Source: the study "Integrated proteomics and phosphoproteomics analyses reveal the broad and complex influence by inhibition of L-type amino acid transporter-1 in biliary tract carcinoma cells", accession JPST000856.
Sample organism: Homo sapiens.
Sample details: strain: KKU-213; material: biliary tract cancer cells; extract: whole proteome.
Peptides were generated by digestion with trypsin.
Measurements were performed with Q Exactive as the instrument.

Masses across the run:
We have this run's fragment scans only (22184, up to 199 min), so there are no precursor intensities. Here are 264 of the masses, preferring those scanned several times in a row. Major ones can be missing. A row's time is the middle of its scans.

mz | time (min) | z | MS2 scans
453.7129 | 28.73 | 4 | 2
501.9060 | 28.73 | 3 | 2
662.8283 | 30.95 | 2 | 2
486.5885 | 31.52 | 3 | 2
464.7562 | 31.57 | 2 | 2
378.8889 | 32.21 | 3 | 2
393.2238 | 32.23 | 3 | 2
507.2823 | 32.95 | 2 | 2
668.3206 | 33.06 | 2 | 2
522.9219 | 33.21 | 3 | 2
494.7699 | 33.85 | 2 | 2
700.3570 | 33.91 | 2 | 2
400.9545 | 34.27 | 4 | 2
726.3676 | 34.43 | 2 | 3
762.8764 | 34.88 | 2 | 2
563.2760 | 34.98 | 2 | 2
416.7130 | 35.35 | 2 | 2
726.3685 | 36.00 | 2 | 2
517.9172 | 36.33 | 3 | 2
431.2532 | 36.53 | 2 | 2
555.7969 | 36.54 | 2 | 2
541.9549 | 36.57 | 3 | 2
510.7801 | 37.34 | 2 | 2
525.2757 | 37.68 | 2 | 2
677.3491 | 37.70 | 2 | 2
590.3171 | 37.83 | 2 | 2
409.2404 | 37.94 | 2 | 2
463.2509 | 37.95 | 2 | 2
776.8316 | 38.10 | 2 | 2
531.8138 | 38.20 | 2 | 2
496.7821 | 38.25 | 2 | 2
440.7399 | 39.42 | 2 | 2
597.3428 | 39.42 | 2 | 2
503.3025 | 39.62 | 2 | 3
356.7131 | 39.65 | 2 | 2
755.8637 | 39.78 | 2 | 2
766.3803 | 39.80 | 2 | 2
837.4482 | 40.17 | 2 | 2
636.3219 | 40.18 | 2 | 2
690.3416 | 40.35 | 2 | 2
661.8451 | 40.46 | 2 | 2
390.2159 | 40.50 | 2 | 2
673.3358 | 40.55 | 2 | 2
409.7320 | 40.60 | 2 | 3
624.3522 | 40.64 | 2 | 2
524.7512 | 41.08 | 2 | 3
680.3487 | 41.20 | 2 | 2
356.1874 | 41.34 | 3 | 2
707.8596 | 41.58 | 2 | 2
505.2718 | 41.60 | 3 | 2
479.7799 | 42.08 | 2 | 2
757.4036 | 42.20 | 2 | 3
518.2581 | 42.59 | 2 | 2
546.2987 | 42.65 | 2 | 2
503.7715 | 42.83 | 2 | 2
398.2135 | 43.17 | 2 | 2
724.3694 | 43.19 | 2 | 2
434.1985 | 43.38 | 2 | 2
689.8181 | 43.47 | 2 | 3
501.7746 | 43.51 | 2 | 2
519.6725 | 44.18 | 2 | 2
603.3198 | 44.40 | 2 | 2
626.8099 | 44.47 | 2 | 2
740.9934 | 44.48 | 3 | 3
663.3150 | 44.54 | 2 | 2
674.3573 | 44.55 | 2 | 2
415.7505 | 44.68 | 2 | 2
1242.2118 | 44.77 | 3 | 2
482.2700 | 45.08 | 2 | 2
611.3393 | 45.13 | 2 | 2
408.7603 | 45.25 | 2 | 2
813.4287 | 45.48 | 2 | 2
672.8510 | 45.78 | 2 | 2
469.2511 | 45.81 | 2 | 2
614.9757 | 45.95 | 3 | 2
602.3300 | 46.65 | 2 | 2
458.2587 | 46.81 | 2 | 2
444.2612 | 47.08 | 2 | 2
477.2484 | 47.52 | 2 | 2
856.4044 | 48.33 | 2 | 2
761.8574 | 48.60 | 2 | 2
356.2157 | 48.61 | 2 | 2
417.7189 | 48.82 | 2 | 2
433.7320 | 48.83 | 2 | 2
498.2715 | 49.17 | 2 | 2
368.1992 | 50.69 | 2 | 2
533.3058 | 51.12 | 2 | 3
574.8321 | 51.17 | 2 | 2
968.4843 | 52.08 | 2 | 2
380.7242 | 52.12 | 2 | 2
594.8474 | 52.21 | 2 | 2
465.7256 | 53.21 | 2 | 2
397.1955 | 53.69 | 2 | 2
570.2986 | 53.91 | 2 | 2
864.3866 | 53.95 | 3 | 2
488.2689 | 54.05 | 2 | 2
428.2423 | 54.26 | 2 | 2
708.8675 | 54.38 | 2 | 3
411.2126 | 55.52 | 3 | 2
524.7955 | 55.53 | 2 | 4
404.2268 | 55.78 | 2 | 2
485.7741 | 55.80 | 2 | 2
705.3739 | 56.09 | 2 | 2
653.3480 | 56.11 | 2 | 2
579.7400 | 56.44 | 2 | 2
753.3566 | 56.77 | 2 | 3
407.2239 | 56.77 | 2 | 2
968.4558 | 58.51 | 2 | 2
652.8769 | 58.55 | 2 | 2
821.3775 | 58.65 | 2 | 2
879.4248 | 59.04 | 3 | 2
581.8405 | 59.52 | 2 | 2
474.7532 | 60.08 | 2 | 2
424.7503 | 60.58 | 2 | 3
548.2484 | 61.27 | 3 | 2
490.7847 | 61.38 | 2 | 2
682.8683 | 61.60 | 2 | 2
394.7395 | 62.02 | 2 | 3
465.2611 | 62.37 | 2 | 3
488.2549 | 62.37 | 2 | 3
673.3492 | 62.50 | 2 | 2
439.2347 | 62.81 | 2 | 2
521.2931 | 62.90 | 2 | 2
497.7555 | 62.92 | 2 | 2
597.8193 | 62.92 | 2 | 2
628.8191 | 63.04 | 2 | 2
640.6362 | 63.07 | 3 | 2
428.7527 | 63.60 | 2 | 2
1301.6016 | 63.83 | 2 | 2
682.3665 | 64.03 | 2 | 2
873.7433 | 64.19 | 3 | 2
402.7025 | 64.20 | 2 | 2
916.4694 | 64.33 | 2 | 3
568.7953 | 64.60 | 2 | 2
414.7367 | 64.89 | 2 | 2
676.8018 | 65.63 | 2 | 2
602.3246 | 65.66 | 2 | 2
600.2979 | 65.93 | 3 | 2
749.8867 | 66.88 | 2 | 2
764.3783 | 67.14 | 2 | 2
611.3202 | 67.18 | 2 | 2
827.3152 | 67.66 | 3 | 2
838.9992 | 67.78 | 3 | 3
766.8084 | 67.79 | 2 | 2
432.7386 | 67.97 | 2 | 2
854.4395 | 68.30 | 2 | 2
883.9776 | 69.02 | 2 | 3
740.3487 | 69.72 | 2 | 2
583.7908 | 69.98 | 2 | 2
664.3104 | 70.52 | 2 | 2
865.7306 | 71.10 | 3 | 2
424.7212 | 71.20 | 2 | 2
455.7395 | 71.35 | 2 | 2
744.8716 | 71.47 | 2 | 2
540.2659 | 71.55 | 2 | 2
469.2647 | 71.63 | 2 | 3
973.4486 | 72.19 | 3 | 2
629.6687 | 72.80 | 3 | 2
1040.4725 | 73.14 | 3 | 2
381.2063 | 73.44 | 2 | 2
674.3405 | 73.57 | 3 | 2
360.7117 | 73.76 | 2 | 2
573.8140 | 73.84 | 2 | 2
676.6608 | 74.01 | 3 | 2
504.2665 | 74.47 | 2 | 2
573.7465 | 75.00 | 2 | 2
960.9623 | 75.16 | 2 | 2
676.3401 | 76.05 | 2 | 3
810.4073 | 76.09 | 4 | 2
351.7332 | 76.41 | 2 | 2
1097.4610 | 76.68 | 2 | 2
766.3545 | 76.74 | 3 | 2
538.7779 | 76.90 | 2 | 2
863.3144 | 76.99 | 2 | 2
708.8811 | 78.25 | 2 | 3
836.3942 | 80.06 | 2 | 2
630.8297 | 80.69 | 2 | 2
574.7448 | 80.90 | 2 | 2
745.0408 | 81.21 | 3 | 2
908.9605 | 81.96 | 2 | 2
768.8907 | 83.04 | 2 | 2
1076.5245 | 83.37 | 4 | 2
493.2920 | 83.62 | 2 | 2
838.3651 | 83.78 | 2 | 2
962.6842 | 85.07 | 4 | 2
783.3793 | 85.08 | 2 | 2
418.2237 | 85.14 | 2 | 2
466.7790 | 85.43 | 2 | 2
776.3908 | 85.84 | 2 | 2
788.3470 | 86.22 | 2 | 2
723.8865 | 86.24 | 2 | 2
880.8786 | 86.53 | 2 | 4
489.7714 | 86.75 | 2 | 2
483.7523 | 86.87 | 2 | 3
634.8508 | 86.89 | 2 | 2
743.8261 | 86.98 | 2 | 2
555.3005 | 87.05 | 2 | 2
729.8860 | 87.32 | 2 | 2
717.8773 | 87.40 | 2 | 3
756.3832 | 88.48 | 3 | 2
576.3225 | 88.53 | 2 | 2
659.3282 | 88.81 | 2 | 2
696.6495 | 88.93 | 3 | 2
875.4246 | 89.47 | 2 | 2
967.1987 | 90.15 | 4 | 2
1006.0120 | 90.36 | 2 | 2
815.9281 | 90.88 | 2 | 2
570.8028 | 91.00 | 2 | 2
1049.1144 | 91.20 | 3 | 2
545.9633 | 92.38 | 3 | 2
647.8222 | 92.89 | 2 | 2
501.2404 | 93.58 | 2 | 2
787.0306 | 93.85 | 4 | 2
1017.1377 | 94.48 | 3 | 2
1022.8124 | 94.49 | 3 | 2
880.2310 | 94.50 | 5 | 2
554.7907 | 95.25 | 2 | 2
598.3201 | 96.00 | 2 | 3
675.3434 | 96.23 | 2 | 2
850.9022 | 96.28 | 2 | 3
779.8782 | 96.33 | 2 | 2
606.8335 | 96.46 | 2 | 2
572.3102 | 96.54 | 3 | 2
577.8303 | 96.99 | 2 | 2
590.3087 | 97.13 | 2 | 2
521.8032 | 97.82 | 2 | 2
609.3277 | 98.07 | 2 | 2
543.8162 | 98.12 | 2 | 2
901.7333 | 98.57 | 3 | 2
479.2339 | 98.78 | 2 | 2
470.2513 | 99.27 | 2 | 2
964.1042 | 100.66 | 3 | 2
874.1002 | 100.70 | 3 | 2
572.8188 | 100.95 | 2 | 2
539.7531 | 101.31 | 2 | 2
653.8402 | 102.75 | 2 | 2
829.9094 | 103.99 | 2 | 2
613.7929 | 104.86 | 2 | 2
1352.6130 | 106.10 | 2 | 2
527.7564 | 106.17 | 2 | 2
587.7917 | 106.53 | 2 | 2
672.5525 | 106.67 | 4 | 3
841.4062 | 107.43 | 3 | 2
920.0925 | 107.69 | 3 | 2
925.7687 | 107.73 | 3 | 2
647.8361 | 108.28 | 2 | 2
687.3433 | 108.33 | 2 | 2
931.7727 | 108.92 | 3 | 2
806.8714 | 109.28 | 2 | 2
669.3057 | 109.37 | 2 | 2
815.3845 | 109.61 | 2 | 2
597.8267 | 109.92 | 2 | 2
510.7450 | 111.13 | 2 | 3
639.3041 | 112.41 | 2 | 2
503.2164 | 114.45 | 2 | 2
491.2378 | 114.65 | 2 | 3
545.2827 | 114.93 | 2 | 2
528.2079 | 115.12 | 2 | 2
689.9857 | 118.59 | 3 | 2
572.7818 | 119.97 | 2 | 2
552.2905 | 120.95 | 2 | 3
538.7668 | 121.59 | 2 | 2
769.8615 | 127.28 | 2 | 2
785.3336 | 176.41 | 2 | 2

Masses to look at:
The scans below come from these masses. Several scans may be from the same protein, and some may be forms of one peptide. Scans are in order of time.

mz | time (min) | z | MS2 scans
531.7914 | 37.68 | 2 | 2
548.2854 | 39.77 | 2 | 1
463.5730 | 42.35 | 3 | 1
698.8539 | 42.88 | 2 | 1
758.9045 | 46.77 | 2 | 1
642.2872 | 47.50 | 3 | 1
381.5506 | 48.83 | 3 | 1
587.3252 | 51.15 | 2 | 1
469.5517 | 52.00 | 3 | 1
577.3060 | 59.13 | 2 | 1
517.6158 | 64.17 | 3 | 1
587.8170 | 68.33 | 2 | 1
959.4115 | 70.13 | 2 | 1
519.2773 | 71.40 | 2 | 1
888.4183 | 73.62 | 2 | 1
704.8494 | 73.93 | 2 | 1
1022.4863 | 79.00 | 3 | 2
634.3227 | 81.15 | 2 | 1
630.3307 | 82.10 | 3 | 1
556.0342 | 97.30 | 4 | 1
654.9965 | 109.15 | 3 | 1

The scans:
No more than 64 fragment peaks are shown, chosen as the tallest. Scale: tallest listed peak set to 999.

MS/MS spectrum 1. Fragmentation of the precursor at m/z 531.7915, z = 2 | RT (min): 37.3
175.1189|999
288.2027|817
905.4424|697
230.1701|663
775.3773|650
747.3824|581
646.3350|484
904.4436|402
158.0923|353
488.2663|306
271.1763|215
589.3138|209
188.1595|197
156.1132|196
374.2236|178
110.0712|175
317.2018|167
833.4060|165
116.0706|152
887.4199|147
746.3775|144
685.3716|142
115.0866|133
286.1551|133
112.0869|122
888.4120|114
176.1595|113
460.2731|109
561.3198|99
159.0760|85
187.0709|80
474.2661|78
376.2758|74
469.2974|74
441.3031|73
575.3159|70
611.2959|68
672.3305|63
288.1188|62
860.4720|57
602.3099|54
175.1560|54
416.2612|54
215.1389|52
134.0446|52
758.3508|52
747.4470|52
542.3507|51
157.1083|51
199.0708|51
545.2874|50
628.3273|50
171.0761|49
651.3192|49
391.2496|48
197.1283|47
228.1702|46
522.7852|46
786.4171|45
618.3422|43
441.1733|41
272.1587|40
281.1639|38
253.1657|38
ID: (tmt)-SGNTGELR - 0.99
Protein: Gamma-interferon-inducible protein 16 (IFI16, Q16666)
Marked peaks: 112.0869 (imm(R-NH3)), 157.1083 (y1-H2O), 158.0923 (y1-NH3), 159.0760 (internal TG), 175.1189 (y1), 187.0709 (internal GE), 230.1701 (whole tag), 271.1763 (y2-NH3), 288.1188 (internal TGE), 288.2027 (y2), 317.2018 (b1), 374.2236 (b2), 460.2731 (a3), 474.2661 (y4), 488.2663 (b3), 522.7852 (precursor-H2O^2+), 561.3198 (a4), 575.3159 (y5), 589.3138 (b4), 618.3422 (a5), 628.3273 (b5-H2O), 646.3350 (b5), 672.3305 (y6-NH3), 746.3775 (y7), 747.3824 (a6), 758.3508 (b6-NH3), 775.3773 (b6)

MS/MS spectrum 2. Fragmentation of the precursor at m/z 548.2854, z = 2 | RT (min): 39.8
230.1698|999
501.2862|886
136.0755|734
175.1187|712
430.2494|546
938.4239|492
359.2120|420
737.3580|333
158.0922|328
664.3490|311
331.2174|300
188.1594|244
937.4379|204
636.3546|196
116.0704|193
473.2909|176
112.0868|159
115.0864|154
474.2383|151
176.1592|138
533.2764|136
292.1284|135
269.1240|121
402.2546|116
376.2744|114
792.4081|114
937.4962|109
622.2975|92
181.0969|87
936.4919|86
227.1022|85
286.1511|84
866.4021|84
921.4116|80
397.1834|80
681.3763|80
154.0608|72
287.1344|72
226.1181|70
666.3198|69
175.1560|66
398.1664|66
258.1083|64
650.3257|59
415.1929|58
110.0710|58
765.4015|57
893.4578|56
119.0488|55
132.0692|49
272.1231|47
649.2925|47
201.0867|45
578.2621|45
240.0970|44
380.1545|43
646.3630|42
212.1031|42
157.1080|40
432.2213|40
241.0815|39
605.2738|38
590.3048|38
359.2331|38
ID: (tmt)-EAAYQER - 0.99
Protein: RNA-binding protein 25 (RBM25, P49756)
Marked peaks: 112.0868 (imm(R-NH3)), 136.0755 (imm(Y)), 157.1080 (y1-H2O), 158.0922 (y1-NH3), 175.1187 (y1), 230.1698 (whole tag), 240.0970 (internal QE-H2O), 258.1083 (internal QE), 286.1511 (y2-H2O), 287.1344 (y2-NH3), 292.1284 (internal YQ), 331.2174 (a1), 359.2120 (b1), 402.2546 (a2), 415.1929 (y3-NH3), 430.2494 (b2), 432.2213 (y3), 473.2909 (a3), 501.2862 (b3), 578.2621 (y4-NH3), 636.3546 (a4), 649.2925 (y5-NH3), 664.3490 (b4), 666.3198 (y5), 737.3580 (y6), 792.4081 (b5)

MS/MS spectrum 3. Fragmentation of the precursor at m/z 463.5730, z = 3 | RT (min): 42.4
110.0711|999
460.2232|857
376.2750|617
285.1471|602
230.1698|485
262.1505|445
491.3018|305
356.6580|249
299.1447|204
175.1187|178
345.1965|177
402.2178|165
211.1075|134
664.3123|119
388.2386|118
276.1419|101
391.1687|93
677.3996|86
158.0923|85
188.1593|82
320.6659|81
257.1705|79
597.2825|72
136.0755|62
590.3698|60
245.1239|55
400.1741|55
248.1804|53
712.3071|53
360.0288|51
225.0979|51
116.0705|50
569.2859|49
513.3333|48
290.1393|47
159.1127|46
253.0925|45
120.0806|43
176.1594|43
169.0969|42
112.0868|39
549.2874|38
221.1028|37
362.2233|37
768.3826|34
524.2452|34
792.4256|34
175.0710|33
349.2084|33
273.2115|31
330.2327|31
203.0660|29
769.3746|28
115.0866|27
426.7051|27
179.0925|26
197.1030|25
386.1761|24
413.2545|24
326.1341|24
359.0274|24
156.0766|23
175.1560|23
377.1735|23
ID: (tmt)-DDHDSVDK(tmt) - 0.99
Protein: Heterogeneous nuclear ribonucleoprotein A1 (HNRNPA1, P09651) (or a close relative)
Marked peaks: 110.0711 (imm(H)), 175.0710 (internal DS-CO), 203.0660 (internal DS), 225.0979 (internal DH-CO), 230.1698 (whole tag), 253.0925 (internal DH), 290.1393 (b3-H2O^2+), 299.1447 (b3^2+), 345.1965 (b1), 356.6580 (b4^2+), 376.2750 (y1), 391.1687 (b5-H2O^2+), 400.1741 (b5^2+), 460.2232 (b2), 491.3018 (y2), 569.2859 (a3), 590.3698 (y3), 597.2825 (b3), 677.3996 (y4), 712.3071 (b4), 792.4256 (y5)

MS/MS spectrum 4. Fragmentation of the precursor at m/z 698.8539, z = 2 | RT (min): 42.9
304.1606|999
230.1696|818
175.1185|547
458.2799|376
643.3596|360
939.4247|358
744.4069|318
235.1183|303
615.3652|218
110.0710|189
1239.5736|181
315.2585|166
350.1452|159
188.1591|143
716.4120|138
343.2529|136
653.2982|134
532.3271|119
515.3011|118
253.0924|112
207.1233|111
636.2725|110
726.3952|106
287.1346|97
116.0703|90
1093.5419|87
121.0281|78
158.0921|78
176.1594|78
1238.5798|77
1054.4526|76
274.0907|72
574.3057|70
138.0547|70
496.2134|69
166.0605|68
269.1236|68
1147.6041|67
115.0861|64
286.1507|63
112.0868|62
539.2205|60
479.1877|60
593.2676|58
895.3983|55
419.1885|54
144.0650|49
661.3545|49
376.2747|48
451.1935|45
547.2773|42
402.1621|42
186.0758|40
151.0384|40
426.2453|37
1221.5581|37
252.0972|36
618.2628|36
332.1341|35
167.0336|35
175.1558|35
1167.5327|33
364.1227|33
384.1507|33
ID: (tmt)-LDGQTPHDER - 0.99
Protein: SWI/SNF-related matrix-associated actin-dependent regulator of chromatin subfamily A member 5 (SMARCA5, O60264)
Marked peaks: 110.0710 (imm(H)), 112.0868 (imm(R-NH3)), 158.0921 (y1-NH3), 175.1185 (y1), 207.1233 (internal PH-CO), 230.1696 (whole tag), 235.1183 (internal PH), 253.0924 (internal HD), 286.1507 (y2-H2O), 287.1346 (y2-NH3), 304.1606 (y2), 315.2585 (a1), 343.2529 (b1), 350.1452 (internal PHD), 402.1621 (y3-NH3), 419.1885 (y3), 451.1935 (internal TPHD), 458.2799 (b2), 479.1877 (internal PHDE), 515.3011 (b3), 539.2205 (y4-NH3), 547.2773 (b8^2+), 615.3652 (a4), 636.2725 (y5-NH3), 643.3596 (b4), 653.2982 (y5), 716.4120 (a5), 726.3952 (b5-H2O), 744.4069 (b5), 939.4247 (y8), 1054.4526 (y9), 1093.5419 (b8)

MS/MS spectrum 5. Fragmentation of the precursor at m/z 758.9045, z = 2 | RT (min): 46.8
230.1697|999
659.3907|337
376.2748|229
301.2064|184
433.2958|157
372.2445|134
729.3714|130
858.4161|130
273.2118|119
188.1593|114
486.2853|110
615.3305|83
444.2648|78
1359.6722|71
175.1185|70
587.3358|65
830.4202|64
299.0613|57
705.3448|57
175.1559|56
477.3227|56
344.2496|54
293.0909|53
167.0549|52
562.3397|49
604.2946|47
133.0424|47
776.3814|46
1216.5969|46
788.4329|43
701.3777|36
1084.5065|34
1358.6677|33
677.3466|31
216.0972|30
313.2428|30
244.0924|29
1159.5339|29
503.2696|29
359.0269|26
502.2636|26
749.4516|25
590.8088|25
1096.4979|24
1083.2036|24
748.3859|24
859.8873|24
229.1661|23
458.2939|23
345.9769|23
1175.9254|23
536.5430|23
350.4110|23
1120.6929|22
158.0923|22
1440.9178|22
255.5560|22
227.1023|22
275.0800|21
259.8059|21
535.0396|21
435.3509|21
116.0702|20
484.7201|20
ID: (tmt)-AANENEPEGK(tmt) - 0.99
Protein: Disks large-associated protein 5 (DLGAP5, Q15398)
Marked peaks: 216.0972 (internal NE-CO), 227.1023 (internal EP), 230.1697 (whole tag), 244.0924 (internal NE), 273.2118 (a1), 301.2064 (b1), 344.2496 (a2), 372.2445 (b2), 376.2748 (y1), 433.2958 (y2), 458.2939 (a3), 486.2853 (b3), 562.3397 (y3), 587.3358 (a4), 615.3305 (b4), 659.3907 (y4), 701.3777 (a5), 729.3714 (b5), 788.4329 (y5), 830.4202 (a6), 858.4161 (b6), 1084.5065 (b8), 1216.5969 (y9)

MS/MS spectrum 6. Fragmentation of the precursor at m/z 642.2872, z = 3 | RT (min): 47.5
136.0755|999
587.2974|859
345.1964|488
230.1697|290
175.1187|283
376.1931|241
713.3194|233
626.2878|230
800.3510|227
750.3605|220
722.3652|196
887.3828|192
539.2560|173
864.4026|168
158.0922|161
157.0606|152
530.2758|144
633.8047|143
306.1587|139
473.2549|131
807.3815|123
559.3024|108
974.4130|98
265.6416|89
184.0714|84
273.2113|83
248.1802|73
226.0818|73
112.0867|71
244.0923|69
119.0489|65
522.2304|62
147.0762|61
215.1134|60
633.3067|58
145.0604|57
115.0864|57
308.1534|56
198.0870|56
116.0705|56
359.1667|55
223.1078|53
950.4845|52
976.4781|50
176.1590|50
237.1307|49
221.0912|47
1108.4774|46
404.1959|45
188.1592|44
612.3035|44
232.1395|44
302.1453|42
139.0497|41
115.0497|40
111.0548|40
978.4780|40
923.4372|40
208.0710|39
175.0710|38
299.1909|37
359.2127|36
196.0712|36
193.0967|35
ID: (tmt)-N(deam)QGGYGGSSSSSSYGSGR - 0.98
Protein: Heterogeneous nuclear ribonucleoprotein A1 (HNRNPA1, P09651) (or a close relative)
Marked peaks: 112.0867 (imm(R-NH3)), 115.0497 (internal GG), 136.0755 (imm(Y)), 145.0604 (internal GS), 147.0762 (internal SS-CO), 157.0606 (internal SS-H2O), 158.0922 (y1-NH3), 175.0710 (internal SS), 175.1187 (y1), 193.0967 (internal GY-CO), 215.1134 (y2-NH3), 221.0912 (internal GY), 230.1697 (whole tag), 232.1395 (y2), 302.1453 (y3-NH3), 345.1964 (b1), 359.1667 (y4-NH3), 376.1931 (y4), 473.2549 (b2), 522.2304 (y5-NH3), 530.2758 (b3), 539.2560 (y5), 559.3024 (a4), 587.2974 (b4), 626.2878 (y6), 713.3194 (y7), 722.3652 (a5), 750.3605 (b5), 800.3510 (y8), 807.3815 (b6), 864.4026 (b7), 887.3828 (y9), 974.4130 (y10), 1108.4774 (b10-NH3)

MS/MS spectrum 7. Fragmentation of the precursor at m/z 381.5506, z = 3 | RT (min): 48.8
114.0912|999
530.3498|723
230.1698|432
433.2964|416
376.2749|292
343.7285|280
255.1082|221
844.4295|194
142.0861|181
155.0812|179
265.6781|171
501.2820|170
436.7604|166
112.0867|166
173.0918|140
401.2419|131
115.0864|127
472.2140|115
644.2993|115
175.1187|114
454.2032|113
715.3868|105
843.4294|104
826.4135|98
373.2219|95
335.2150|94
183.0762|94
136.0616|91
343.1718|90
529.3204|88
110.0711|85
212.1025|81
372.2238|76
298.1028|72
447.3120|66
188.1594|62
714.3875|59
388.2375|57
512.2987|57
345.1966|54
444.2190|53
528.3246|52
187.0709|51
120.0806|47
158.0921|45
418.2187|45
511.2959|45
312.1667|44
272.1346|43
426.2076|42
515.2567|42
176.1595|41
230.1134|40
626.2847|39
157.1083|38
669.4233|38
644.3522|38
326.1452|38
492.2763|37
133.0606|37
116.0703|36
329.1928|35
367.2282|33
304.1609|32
ID: (ac)-VEADRPGK(tmt) - 0.99
Protein: RNA-binding motif protein, X chromosome (RBMX, P38159) (or a close relative)
Marked peaks: 112.0867 (imm(R-NH3)), 114.0912 (a1), 142.0861 (b1), 155.0812 (internal PG), 187.0709 (internal AD), 230.1698 (whole tag), 265.6781 (y3^2+), 272.1346 (internal DR), 335.2150 (y4-NH3^2+), 343.1718 (internal ADR), 343.7285 (y4^2+), 376.2749 (y1), 401.2419 (y5^2+), 426.2076 (internal DRPG), 433.2964 (y2), 436.7604 (y6^2+), 472.2140 (internal EADR), 492.2763 (y7-H2O^2+), 501.2820 (y7^2+), 530.3498 (y3), 669.4233 (y4-NH3)

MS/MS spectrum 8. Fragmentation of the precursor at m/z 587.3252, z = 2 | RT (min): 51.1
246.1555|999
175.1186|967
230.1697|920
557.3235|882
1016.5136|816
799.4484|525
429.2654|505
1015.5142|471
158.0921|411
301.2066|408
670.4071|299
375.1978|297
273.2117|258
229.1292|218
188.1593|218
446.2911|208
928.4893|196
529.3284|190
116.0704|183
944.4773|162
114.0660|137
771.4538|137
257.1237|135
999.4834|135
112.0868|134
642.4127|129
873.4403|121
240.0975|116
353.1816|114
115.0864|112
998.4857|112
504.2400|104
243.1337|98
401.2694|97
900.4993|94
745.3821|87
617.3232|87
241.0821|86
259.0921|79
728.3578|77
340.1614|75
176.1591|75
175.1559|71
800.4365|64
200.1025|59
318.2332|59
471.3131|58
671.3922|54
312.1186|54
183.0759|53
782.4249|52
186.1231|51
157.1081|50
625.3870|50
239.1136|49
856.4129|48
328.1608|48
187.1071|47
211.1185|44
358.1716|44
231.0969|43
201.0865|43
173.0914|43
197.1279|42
ID: (tmt)-AQQLEEAR - 0.99
Protein: Targeting protein for Xklp2 (TPX2, Q9ULW0)
Marked peaks: 112.0868 (imm(R-NH3)), 157.1081 (y1-H2O), 158.0921 (y1-NH3), 173.0914 (internal EA-CO), 175.1186 (y1), 183.0759 (internal EA-H2O), 201.0865 (internal EA), 229.1292 (y2-NH3), 230.1697 (whole tag), 231.0969 (internal EE-CO), 241.0821 (internal EE-H2O), 243.1337 (internal LE), 246.1555 (y2), 257.1237 (internal QQ), 259.0921 (internal EE), 273.2117 (a1), 301.2066 (b1), 358.1716 (y3-NH3), 375.1978 (y3), 401.2694 (a2), 429.2654 (b2), 504.2400 (y4), 529.3284 (a3), 557.3235 (b3), 617.3232 (y5), 642.4127 (a4), 670.4071 (b4), 728.3578 (y6-NH3), 745.3821 (y6), 771.4538 (a5), 782.4249 (b5-NH3), 799.4484 (b5), 856.4129 (y7-NH3), 873.4403 (y7), 900.4993 (a6), 928.4893 (b6)

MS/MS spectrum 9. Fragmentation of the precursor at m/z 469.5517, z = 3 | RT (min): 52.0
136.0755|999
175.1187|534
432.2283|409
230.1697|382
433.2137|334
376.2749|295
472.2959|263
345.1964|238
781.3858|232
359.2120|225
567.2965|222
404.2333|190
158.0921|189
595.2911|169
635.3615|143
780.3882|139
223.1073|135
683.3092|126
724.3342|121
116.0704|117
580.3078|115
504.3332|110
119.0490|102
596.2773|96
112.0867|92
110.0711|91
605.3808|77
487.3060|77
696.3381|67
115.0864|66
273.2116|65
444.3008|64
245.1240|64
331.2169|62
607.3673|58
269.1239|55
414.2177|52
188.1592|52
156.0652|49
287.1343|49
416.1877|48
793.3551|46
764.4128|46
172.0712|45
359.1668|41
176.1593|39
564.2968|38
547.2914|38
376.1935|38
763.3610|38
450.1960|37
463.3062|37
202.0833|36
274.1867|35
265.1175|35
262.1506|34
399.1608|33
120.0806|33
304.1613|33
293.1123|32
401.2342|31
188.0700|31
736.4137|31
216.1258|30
ID: (tmt)-DSYESYGNSR - 0.99
Protein: RNA-binding motif protein, X chromosome (RBMX, P38159) (or a close relative)
Marked peaks: 112.0867 (imm(R-NH3)), 136.0755 (imm(Y)), 158.0921 (y1-NH3), 172.0712 (internal GN), 175.1187 (y1), 202.0833 (internal NS), 230.1697 (whole tag), 245.1240 (y2-NH3), 262.1506 (y2), 265.1175 (internal YE-CO), 293.1123 (internal YE), 345.1964 (b1), 359.1668 (y3-NH3), 376.1935 (y3), 404.2333 (a2), 414.2177 (b2-H2O), 416.1877 (y4-NH3), 432.2283 (b2), 433.2137 (y4), 567.2965 (a3), 595.2911 (b3), 596.2773 (y5), 683.3092 (y6), 696.3381 (a4), 724.3342 (b4), 793.3551 (b5-H2O)

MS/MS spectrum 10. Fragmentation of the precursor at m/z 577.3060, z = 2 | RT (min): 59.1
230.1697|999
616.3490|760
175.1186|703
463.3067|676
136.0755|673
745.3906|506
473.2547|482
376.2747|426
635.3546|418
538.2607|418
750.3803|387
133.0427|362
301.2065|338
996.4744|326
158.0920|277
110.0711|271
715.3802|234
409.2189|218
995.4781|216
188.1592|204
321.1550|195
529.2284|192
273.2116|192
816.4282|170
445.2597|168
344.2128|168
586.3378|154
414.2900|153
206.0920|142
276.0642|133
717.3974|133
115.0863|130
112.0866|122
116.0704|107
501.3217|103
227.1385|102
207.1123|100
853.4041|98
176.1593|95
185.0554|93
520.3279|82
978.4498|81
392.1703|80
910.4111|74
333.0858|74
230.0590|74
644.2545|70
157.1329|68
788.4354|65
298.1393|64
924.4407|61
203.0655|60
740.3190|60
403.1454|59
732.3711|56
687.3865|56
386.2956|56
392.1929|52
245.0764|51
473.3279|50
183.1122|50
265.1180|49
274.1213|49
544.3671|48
ID: (tmt)-ALSDEAYR - 0.99
Protein: Unconventional myosin-Ib (MYO1B, O43795)
Marked peaks: 112.0866 (imm(R-NH3)), 136.0755 (imm(Y)), 158.0920 (y1-NH3), 175.1186 (y1), 230.1697 (whole tag), 273.2116 (a1), 301.2065 (b1), 321.1550 (y2-NH3), 386.2956 (a2), 392.1929 (y3-NH3), 403.1454 (internal SDEA), 409.2189 (y3), 414.2900 (b2), 473.3279 (a3), 501.3217 (b3), 538.2607 (y4), 616.3490 (b4), 717.3974 (a5), 740.3190 (y6), 745.3906 (b5), 788.4354 (a6), 816.4282 (b6), 853.4041 (y7)

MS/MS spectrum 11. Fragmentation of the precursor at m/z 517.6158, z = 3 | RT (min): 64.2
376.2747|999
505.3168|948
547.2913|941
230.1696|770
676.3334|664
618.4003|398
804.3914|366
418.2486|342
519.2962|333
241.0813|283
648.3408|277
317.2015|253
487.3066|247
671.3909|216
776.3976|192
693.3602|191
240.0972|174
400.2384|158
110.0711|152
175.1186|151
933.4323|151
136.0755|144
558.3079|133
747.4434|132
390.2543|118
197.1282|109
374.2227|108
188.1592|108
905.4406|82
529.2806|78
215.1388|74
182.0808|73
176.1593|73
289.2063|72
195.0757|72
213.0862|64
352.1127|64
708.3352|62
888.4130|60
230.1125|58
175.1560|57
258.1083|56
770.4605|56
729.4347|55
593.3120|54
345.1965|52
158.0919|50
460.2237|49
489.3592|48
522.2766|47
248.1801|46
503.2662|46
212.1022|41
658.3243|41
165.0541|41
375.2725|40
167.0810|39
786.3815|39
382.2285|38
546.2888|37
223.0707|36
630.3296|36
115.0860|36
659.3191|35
ID: (tmt)-STEEQELEK(tmt) - 0.99
Protein: Targeting protein for Xklp2 (TPX2, Q9ULW0)
Marked peaks: 230.1125 (internal EQ-CO), 230.1696 (whole tag), 240.0972 (internal EQ-H2O), 258.1083 (internal EQ), 289.2063 (a1), 317.2015 (b1), 374.2227 (y4^2+), 376.2747 (y1), 390.2543 (a2), 400.2384 (b2-H2O), 418.2486 (b2), 487.3066 (y2-H2O), 505.3168 (y2), 519.2962 (a3), 529.2806 (b3-H2O), 547.2913 (b3), 618.4003 (y3), 648.3408 (a4), 658.3243 (b4-H2O), 676.3334 (b4), 729.4347 (y4-H2O), 747.4434 (y4), 776.3976 (a5), 786.3815 (b5-H2O), 804.3914 (b5), 905.4406 (a6), 933.4323 (b6)

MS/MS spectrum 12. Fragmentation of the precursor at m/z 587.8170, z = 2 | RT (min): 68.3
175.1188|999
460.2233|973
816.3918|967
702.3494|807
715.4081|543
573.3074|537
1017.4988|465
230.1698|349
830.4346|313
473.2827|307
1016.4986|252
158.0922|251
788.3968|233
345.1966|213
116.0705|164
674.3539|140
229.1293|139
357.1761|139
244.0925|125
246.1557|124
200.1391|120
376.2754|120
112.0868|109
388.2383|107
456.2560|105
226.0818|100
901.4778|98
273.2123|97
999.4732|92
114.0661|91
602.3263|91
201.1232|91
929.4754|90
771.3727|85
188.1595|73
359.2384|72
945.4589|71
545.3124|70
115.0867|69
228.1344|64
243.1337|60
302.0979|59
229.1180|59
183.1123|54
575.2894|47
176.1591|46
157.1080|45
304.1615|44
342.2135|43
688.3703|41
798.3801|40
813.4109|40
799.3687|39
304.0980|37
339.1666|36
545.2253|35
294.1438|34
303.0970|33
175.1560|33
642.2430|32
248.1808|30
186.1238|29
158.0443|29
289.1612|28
ID: (tmt)-DDIENIAR - 0.99
Protein: SWI/SNF-related matrix-associated actin-dependent regulator of chromatin subfamily A member 5 (SMARCA5, O60264)
Marked peaks: 112.0868 (imm(R-NH3)), 157.1080 (y1-H2O), 158.0922 (y1-NH3), 175.1188 (y1), 200.1391 (internal NI-CO), 201.1232 (internal DI-CO), 226.0818 (internal EN-H2O), 228.1344 (internal NI), 229.1180 (internal DI), 229.1293 (y2-NH3), 230.1698 (whole tag), 243.1337 (internal IE), 244.0925 (internal EN), 246.1557 (y2), 339.1666 (internal IEN-H2O), 342.2135 (y3-NH3), 345.1966 (b1), 357.1761 (internal IEN), 359.2384 (y3), 456.2560 (y4-NH3), 460.2233 (b2), 473.2827 (y4), 545.3124 (a3), 573.3074 (b3), 602.3263 (y5), 674.3539 (a4), 702.3494 (b4), 715.4081 (y6), 788.3968 (a5), 798.3801 (b5-H2O), 799.3687 (b5-NH3), 813.4109 (y7-NH3), 816.3918 (b5), 830.4346 (y7), 901.4778 (a6), 929.4754 (b6)

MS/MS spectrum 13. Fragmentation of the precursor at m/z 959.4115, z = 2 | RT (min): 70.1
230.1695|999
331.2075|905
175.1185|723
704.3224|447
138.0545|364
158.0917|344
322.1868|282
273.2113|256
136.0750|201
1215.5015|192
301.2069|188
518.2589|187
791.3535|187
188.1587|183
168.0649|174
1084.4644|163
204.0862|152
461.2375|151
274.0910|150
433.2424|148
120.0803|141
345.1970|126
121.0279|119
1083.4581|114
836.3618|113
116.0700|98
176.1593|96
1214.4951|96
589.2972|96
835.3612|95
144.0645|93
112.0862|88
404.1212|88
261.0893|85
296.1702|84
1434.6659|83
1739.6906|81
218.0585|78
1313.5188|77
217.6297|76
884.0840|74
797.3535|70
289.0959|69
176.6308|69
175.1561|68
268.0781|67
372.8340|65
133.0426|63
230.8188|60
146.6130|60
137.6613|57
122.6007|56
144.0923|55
ID: (tmt)-AC(cam)GADSYEMEEDGVR - 0.99
Protein: Epidermal growth factor receptor (EGFR, P00533)
Marked peaks: 112.0862 (imm(R-NH3)), 133.0426 (imm(C(cam))), 136.0750 (imm(Y)), 158.0917 (y1-NH3), 175.1185 (y1), 218.0585 (internal C(cam)G), 230.1695 (whole tag), 261.0893 (internal EM), 273.2113 (a1), 289.0959 (internal C(cam)GA), 301.2069 (b1), 331.2075 (y3), 404.1212 (internal C(cam)GAD), 433.2424 (a2), 461.2375 (b2), 518.2589 (b3), 589.2972 (b4), 704.3224 (b5), 791.3535 (b6), 835.3612 (y7), 1083.4581 (b8), 1214.4951 (b9)

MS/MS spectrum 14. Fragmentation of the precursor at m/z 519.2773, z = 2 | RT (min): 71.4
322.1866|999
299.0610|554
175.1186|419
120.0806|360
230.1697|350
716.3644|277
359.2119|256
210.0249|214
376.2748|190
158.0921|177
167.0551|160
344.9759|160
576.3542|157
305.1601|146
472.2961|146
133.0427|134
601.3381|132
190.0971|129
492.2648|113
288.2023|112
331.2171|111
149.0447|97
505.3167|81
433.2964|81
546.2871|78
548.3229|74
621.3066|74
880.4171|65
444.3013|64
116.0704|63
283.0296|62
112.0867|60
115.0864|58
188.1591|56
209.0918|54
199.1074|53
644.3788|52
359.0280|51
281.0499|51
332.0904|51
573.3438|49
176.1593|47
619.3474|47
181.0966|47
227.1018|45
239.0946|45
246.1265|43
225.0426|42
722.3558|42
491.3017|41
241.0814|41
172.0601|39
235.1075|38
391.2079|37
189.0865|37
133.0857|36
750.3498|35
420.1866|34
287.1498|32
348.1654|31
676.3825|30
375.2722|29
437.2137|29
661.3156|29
ID: none found

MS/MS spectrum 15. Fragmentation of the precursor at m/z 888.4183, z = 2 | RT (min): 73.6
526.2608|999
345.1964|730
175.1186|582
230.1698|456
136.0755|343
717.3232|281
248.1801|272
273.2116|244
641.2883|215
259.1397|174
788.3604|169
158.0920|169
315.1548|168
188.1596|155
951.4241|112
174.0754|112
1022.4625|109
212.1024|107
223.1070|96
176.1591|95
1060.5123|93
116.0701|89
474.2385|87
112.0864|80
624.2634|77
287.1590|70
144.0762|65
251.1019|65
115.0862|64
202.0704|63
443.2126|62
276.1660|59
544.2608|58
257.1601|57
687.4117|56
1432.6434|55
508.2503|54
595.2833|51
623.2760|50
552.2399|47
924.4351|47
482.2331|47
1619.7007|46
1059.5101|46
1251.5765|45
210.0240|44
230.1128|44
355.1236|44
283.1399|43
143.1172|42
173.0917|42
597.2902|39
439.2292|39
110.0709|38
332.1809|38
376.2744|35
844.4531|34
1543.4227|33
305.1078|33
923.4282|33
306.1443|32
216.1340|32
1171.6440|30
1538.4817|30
ID: (tmt)-N(deam)EQDAYAIN(deam)SYTR - 0.99
Protein: Acetyl-CoA acetyltransferase, mitochondrial (ACAT1, P24752)
Marked peaks: 112.0864 (imm(R-NH3)), 136.0755 (imm(Y)), 158.0920 (y1-NH3), 175.1186 (y1), 223.1070 (internal SY-CO), 230.1698 (whole tag), 251.1019 (internal SY), 259.1397 (y2-NH3), 276.1660 (y2), 306.1443 (internal AYA), 345.1964 (b1), 439.2292 (y3), 474.2385 (b2), 508.2503 (y4-H2O), 526.2608 (y4), 623.2760 (y5-H2O), 624.2634 (y5-NH3), 641.2883 (y5), 717.3232 (b4), 788.3604 (b5), 923.4282 (a6), 951.4241 (b6), 1022.4625 (b7), 1059.5101 (y9)

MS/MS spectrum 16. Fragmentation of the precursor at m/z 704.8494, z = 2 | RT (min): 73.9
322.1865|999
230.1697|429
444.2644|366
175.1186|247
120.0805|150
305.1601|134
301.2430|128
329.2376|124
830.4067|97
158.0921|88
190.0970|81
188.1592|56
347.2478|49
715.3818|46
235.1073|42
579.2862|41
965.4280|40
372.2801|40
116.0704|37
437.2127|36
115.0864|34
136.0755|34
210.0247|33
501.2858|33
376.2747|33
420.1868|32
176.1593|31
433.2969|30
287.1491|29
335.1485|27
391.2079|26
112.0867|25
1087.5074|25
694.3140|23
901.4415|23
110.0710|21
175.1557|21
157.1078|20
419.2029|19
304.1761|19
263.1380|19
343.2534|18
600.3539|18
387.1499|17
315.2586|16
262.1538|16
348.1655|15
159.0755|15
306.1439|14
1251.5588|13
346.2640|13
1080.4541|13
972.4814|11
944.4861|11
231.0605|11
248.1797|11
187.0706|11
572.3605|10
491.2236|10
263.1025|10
ID: no confident match

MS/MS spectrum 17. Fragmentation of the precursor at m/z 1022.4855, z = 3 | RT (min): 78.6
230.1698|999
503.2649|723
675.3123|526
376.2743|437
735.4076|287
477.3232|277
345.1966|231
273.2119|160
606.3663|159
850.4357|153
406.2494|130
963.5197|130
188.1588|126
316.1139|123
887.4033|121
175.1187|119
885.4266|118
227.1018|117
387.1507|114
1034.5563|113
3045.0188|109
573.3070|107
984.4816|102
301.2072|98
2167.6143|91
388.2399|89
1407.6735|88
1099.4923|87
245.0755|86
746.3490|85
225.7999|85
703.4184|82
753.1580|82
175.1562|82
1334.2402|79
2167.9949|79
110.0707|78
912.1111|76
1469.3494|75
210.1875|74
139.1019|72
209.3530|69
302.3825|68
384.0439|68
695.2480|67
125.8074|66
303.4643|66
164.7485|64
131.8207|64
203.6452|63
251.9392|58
ID: (tmt)-ASN(deam)GN(deam)ARPETVTNDDEEALDEETK(tmt) - 0.99
Protein: RNA-binding protein 25 (RBM25, P49756)
Marked peaks: 227.1018 (internal PE), 230.1698 (whole tag), 245.0755 (internal DE), 273.2119 (a1), 301.2072 (b1), 376.2743 (y1), 388.2399 (b2), 477.3232 (y2), 503.2649 (b3), 606.3663 (y3), 675.3123 (b5), 735.4076 (y4), 746.3490 (b6), 850.4357 (y5), 885.4266 (b7-NH3), 887.4033 (b15^2+), 963.5197 (y6), 1034.5563 (y7), 1407.6735 (y10)

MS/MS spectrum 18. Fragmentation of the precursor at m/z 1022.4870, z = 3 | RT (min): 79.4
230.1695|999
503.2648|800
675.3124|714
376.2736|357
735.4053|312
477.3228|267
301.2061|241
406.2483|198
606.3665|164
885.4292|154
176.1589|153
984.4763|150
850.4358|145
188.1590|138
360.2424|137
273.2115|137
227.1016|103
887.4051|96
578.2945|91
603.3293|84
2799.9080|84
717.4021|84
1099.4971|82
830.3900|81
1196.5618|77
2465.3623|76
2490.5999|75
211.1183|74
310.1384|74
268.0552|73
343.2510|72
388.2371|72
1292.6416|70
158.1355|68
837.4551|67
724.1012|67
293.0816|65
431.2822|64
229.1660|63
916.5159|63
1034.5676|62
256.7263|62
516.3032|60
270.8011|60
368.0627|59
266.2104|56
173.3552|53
Same precursor as scan 17. Recurring here: scan 17's b5, b15^2+, y1, y2, y3, y4, y5 and y7.
ID: (tmt)-ASN(deam)GN(deam)ARPETVTNDDEEALDEETK(tmt) - 0.90
Protein: RNA-binding protein 25 (RBM25, P49756)
Marked peaks: 227.1016 (internal PE), 230.1695 (whole tag), 273.2115 (a1), 301.2061 (b1), 360.2424 (a2), 376.2736 (y1), 388.2371 (b2), 477.3228 (y2), 503.2648 (b3), 606.3665 (y3), 675.3124 (b5), 717.4021 (y4-H2O), 735.4053 (y4), 850.4358 (y5), 885.4292 (b7-NH3), 887.4051 (b15^2+), 1034.5676 (y7), 1099.4971 (b19-H2O^2+), 1292.6416 (y9)

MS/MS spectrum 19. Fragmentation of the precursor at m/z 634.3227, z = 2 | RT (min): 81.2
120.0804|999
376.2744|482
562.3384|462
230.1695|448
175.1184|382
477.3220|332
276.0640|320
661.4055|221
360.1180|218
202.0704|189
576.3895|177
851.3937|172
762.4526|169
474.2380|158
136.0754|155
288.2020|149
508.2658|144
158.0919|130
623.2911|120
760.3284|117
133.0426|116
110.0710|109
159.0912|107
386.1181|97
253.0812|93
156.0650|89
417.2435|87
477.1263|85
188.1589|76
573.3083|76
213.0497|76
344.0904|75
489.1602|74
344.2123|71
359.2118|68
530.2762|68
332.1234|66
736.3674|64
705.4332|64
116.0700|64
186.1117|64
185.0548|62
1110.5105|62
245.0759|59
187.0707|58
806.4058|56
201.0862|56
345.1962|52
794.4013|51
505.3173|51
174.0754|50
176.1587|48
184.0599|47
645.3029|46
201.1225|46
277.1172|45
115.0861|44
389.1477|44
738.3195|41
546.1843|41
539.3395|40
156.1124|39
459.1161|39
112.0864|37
ID: (tmt)-EN(deam)VYDELR - 0.99
Protein: SWI/SNF-related matrix-associated actin-dependent regulator of chromatin subfamily A member 5 (SMARCA5, O60264)
Marked peaks: 112.0864 (imm(R-NH3)), 136.0754 (imm(Y)), 158.0919 (y1-NH3), 175.1184 (y1), 230.1695 (whole tag), 288.2020 (y2), 359.2118 (b1), 417.2435 (y3), 474.2380 (b2), 573.3083 (b3), 736.3674 (b4), 794.4013 (y6), 851.3937 (b5)

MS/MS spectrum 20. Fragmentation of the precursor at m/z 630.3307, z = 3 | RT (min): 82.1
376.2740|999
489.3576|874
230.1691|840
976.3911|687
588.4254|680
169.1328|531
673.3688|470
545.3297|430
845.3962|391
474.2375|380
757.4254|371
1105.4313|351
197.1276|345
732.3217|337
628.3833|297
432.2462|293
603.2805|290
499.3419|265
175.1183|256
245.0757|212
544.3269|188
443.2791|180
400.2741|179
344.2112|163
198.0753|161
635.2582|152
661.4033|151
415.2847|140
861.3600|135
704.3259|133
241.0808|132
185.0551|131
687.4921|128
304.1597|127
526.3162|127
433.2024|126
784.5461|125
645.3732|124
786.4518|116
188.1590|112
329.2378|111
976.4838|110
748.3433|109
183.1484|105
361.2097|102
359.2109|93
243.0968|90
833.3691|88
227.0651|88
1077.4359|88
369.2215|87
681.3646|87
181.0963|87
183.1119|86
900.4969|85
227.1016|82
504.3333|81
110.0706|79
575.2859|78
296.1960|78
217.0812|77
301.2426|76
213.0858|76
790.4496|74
ID: (tmt)-EDEEEDEPVVIK(tmt) - 0.99
Protein: Targeting protein for Xklp2 (TPX2, Q9ULW0)
Marked peaks: 230.1691 (whole tag), 296.1960 (internal PVV), 359.2109 (b1), 376.2740 (y1), 474.2375 (b2), 489.3576 (y2), 575.2859 (a3), 588.4254 (y3), 603.2805 (b3), 687.4921 (y4), 704.3259 (a4), 732.3217 (b4), 784.5461 (y5), 833.3691 (a5), 861.3600 (b5), 976.3911 (b6), 1077.4359 (a7), 1105.4313 (b7)

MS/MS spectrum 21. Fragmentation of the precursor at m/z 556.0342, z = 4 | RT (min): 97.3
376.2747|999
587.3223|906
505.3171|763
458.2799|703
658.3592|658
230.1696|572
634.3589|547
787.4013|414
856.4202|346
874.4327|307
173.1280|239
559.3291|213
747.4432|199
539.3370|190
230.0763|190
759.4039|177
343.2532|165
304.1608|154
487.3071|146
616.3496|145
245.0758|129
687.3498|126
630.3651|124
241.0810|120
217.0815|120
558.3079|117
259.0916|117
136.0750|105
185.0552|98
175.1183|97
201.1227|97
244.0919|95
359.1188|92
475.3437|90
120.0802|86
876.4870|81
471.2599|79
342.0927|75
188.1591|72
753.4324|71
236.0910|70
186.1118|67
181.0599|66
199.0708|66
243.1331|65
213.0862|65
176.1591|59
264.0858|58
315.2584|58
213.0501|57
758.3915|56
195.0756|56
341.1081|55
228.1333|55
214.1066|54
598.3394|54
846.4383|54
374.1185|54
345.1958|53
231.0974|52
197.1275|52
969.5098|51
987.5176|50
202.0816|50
ID: (tmt)-IDEAESLNDEELEEK(tmt) - 0.99
Protein: SWI/SNF-related matrix-associated actin-dependent regulator of chromatin subfamily A member 5 (SMARCA5, O60264)
Marked peaks: 173.1280 (internal SL-CO), 199.0708 (internal ES-H2O), 201.1227 (internal SL), 202.0816 (internal ND-CO), 217.0815 (internal ES), 228.1333 (internal LN), 230.0763 (internal ND), 230.1696 (whole tag), 231.0974 (internal EE-CO), 241.0810 (internal EE-H2O), 243.1331 (internal EL), 245.0758 (internal DE), 259.0916 (internal EE), 315.2584 (a1), 341.1081 (internal NDE-H2O), 343.2532 (b1), 359.1188 (internal NDE), 374.1185 (internal DEE), 376.2747 (y1), 458.2799 (b2), 487.3071 (y2-H2O), 505.3171 (y2), 559.3291 (a3), 587.3223 (b3), 616.3496 (y3-H2O), 630.3651 (a4), 634.3589 (y3), 658.3592 (b4), 747.4432 (y4), 759.4039 (a5), 787.4013 (b5), 846.4383 (a6), 856.4202 (b6-H2O), 874.4327 (b6), 876.4870 (y5), 969.5098 (b7-H2O), 987.5176 (b7)

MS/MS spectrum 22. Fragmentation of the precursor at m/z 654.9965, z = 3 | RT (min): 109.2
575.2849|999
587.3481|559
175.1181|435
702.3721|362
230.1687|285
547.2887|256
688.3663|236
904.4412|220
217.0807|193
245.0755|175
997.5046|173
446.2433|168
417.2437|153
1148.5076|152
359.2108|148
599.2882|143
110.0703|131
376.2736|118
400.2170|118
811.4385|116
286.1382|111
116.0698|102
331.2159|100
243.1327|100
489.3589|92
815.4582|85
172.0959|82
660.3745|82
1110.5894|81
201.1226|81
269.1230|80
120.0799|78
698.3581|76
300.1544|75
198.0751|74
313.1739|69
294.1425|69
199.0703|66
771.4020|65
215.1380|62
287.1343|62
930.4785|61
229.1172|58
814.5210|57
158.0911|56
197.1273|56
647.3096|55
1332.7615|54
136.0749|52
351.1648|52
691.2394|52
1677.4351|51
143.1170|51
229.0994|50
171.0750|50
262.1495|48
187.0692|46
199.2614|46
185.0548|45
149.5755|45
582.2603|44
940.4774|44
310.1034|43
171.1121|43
ID: (tmt)-ESEITDEDIDGILER - 0.99
Protein: SWI/SNF-related matrix-associated actin-dependent regulator of chromatin subfamily A member 5 (SMARCA5, O60264)
Marked peaks: 143.1170 (internal GI-CO), 158.0911 (y1-NH3), 171.1121 (internal GI), 175.1181 (y1), 197.1273 (internal IT-H2O), 199.0703 (internal SE-H2O), 201.1226 (internal DI-CO), 215.1380 (internal IT), 217.0807 (internal SE), 229.1172 (internal DI), 230.1687 (whole tag), 243.1327 (internal EI), 245.0755 (internal DE), 286.1382 (internal IDG), 287.1343 (y2-NH3), 331.2159 (a1), 359.2108 (b1), 400.2170 (y3-NH3), 417.2437 (y3), 446.2433 (b2), 547.2887 (a3), 575.2849 (b3), 587.3481 (y5), 660.3745 (a4), 688.3663 (b4), 702.3721 (y6), 771.4020 (b5-H2O), 815.4582 (y7), 904.4412 (b6), 930.4785 (y8), 1148.5076 (b8)

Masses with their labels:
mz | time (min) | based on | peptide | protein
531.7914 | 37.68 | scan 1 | (tmt)-SGNTGELR | IFI16
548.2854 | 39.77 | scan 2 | (tmt)-EAAYQER | RBM25
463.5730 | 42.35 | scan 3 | (tmt)-DDHDSVDK(tmt) | HNRNPA1 (or a close relative)
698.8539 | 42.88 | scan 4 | (tmt)-LDGQTPHDER | SMARCA5
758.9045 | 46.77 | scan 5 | (tmt)-AANENEPEGK(tmt) | DLGAP5
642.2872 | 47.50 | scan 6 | (tmt)-N(deam)QGGYGGSSSSSSYGSGR | HNRNPA1 (or a close relative)
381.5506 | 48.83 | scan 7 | (ac)-VEADRPGK(tmt) | RBMX (or a close relative)
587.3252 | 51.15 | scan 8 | (tmt)-AQQLEEAR | TPX2
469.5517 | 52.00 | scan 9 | (tmt)-DSYESYGNSR | RBMX (or a close relative)
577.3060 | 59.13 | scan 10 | (tmt)-ALSDEAYR | MYO1B
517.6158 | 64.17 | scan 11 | (tmt)-STEEQELEK(tmt) | TPX2
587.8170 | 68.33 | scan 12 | (tmt)-DDIENIAR | SMARCA5
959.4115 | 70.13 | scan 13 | (tmt)-AC(cam)GADSYEMEEDGVR | EGFR
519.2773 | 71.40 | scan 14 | unknown | -
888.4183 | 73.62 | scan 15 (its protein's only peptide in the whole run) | (tmt)-N(deam)EQDAYAIN(deam)SYTR | ACAT1 (rests on one peptide)
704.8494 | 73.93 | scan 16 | unknown | -
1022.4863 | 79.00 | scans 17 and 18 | (tmt)-ASN(deam)GN(deam)ARPETVTNDDEEALDEETK(tmt) | RBM25
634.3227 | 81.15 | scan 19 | (tmt)-EN(deam)VYDELR | SMARCA5
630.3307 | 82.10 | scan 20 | (tmt)-EDEEEDEPVVIK(tmt) | TPX2
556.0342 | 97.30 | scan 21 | (tmt)-IDEAESLNDEELEEK(tmt) | SMARCA5
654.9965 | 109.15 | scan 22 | (tmt)-ESEITDEDIDGILER | SMARCA5

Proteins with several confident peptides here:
- Scans 2, 17 and 18: 2 peptides of RNA-binding protein 25 (RBM25, P49756). These scans cover residues 178-201 and 454-460 of its 843 residues.
- Scans 3 and 6: 2 peptides of Heterogeneous nuclear ribonucleoprotein A1 (HNRNPA1, P09651). These scans cover residues 154-161 and 353-370 of its 372 residues. Each could also come from a close relative.
- Scans 4, 12, 19, 21 and 22: 5 peptides of SWI/SNF-related matrix-associated actin-dependent regulator of chromatin subfamily A member 5 (SMARCA5, O60264). These scans cover residues 529-538, 666-680, 820-834, 863-870 and 967-974 of its 1052 residues.
- Scans 7 and 9: 2 peptides of RNA-binding motif protein, X chromosome (RBMX, P38159). These scans cover residues 2-9 and 283-292 of its 391 residues. Each could also come from a close relative.
- Scans 8, 11 and 20: 3 peptides of Targeting protein for Xklp2 (TPX2, Q9ULW0). These scans cover residues 209-217, 501-512 and 686-693 of its 747 residues.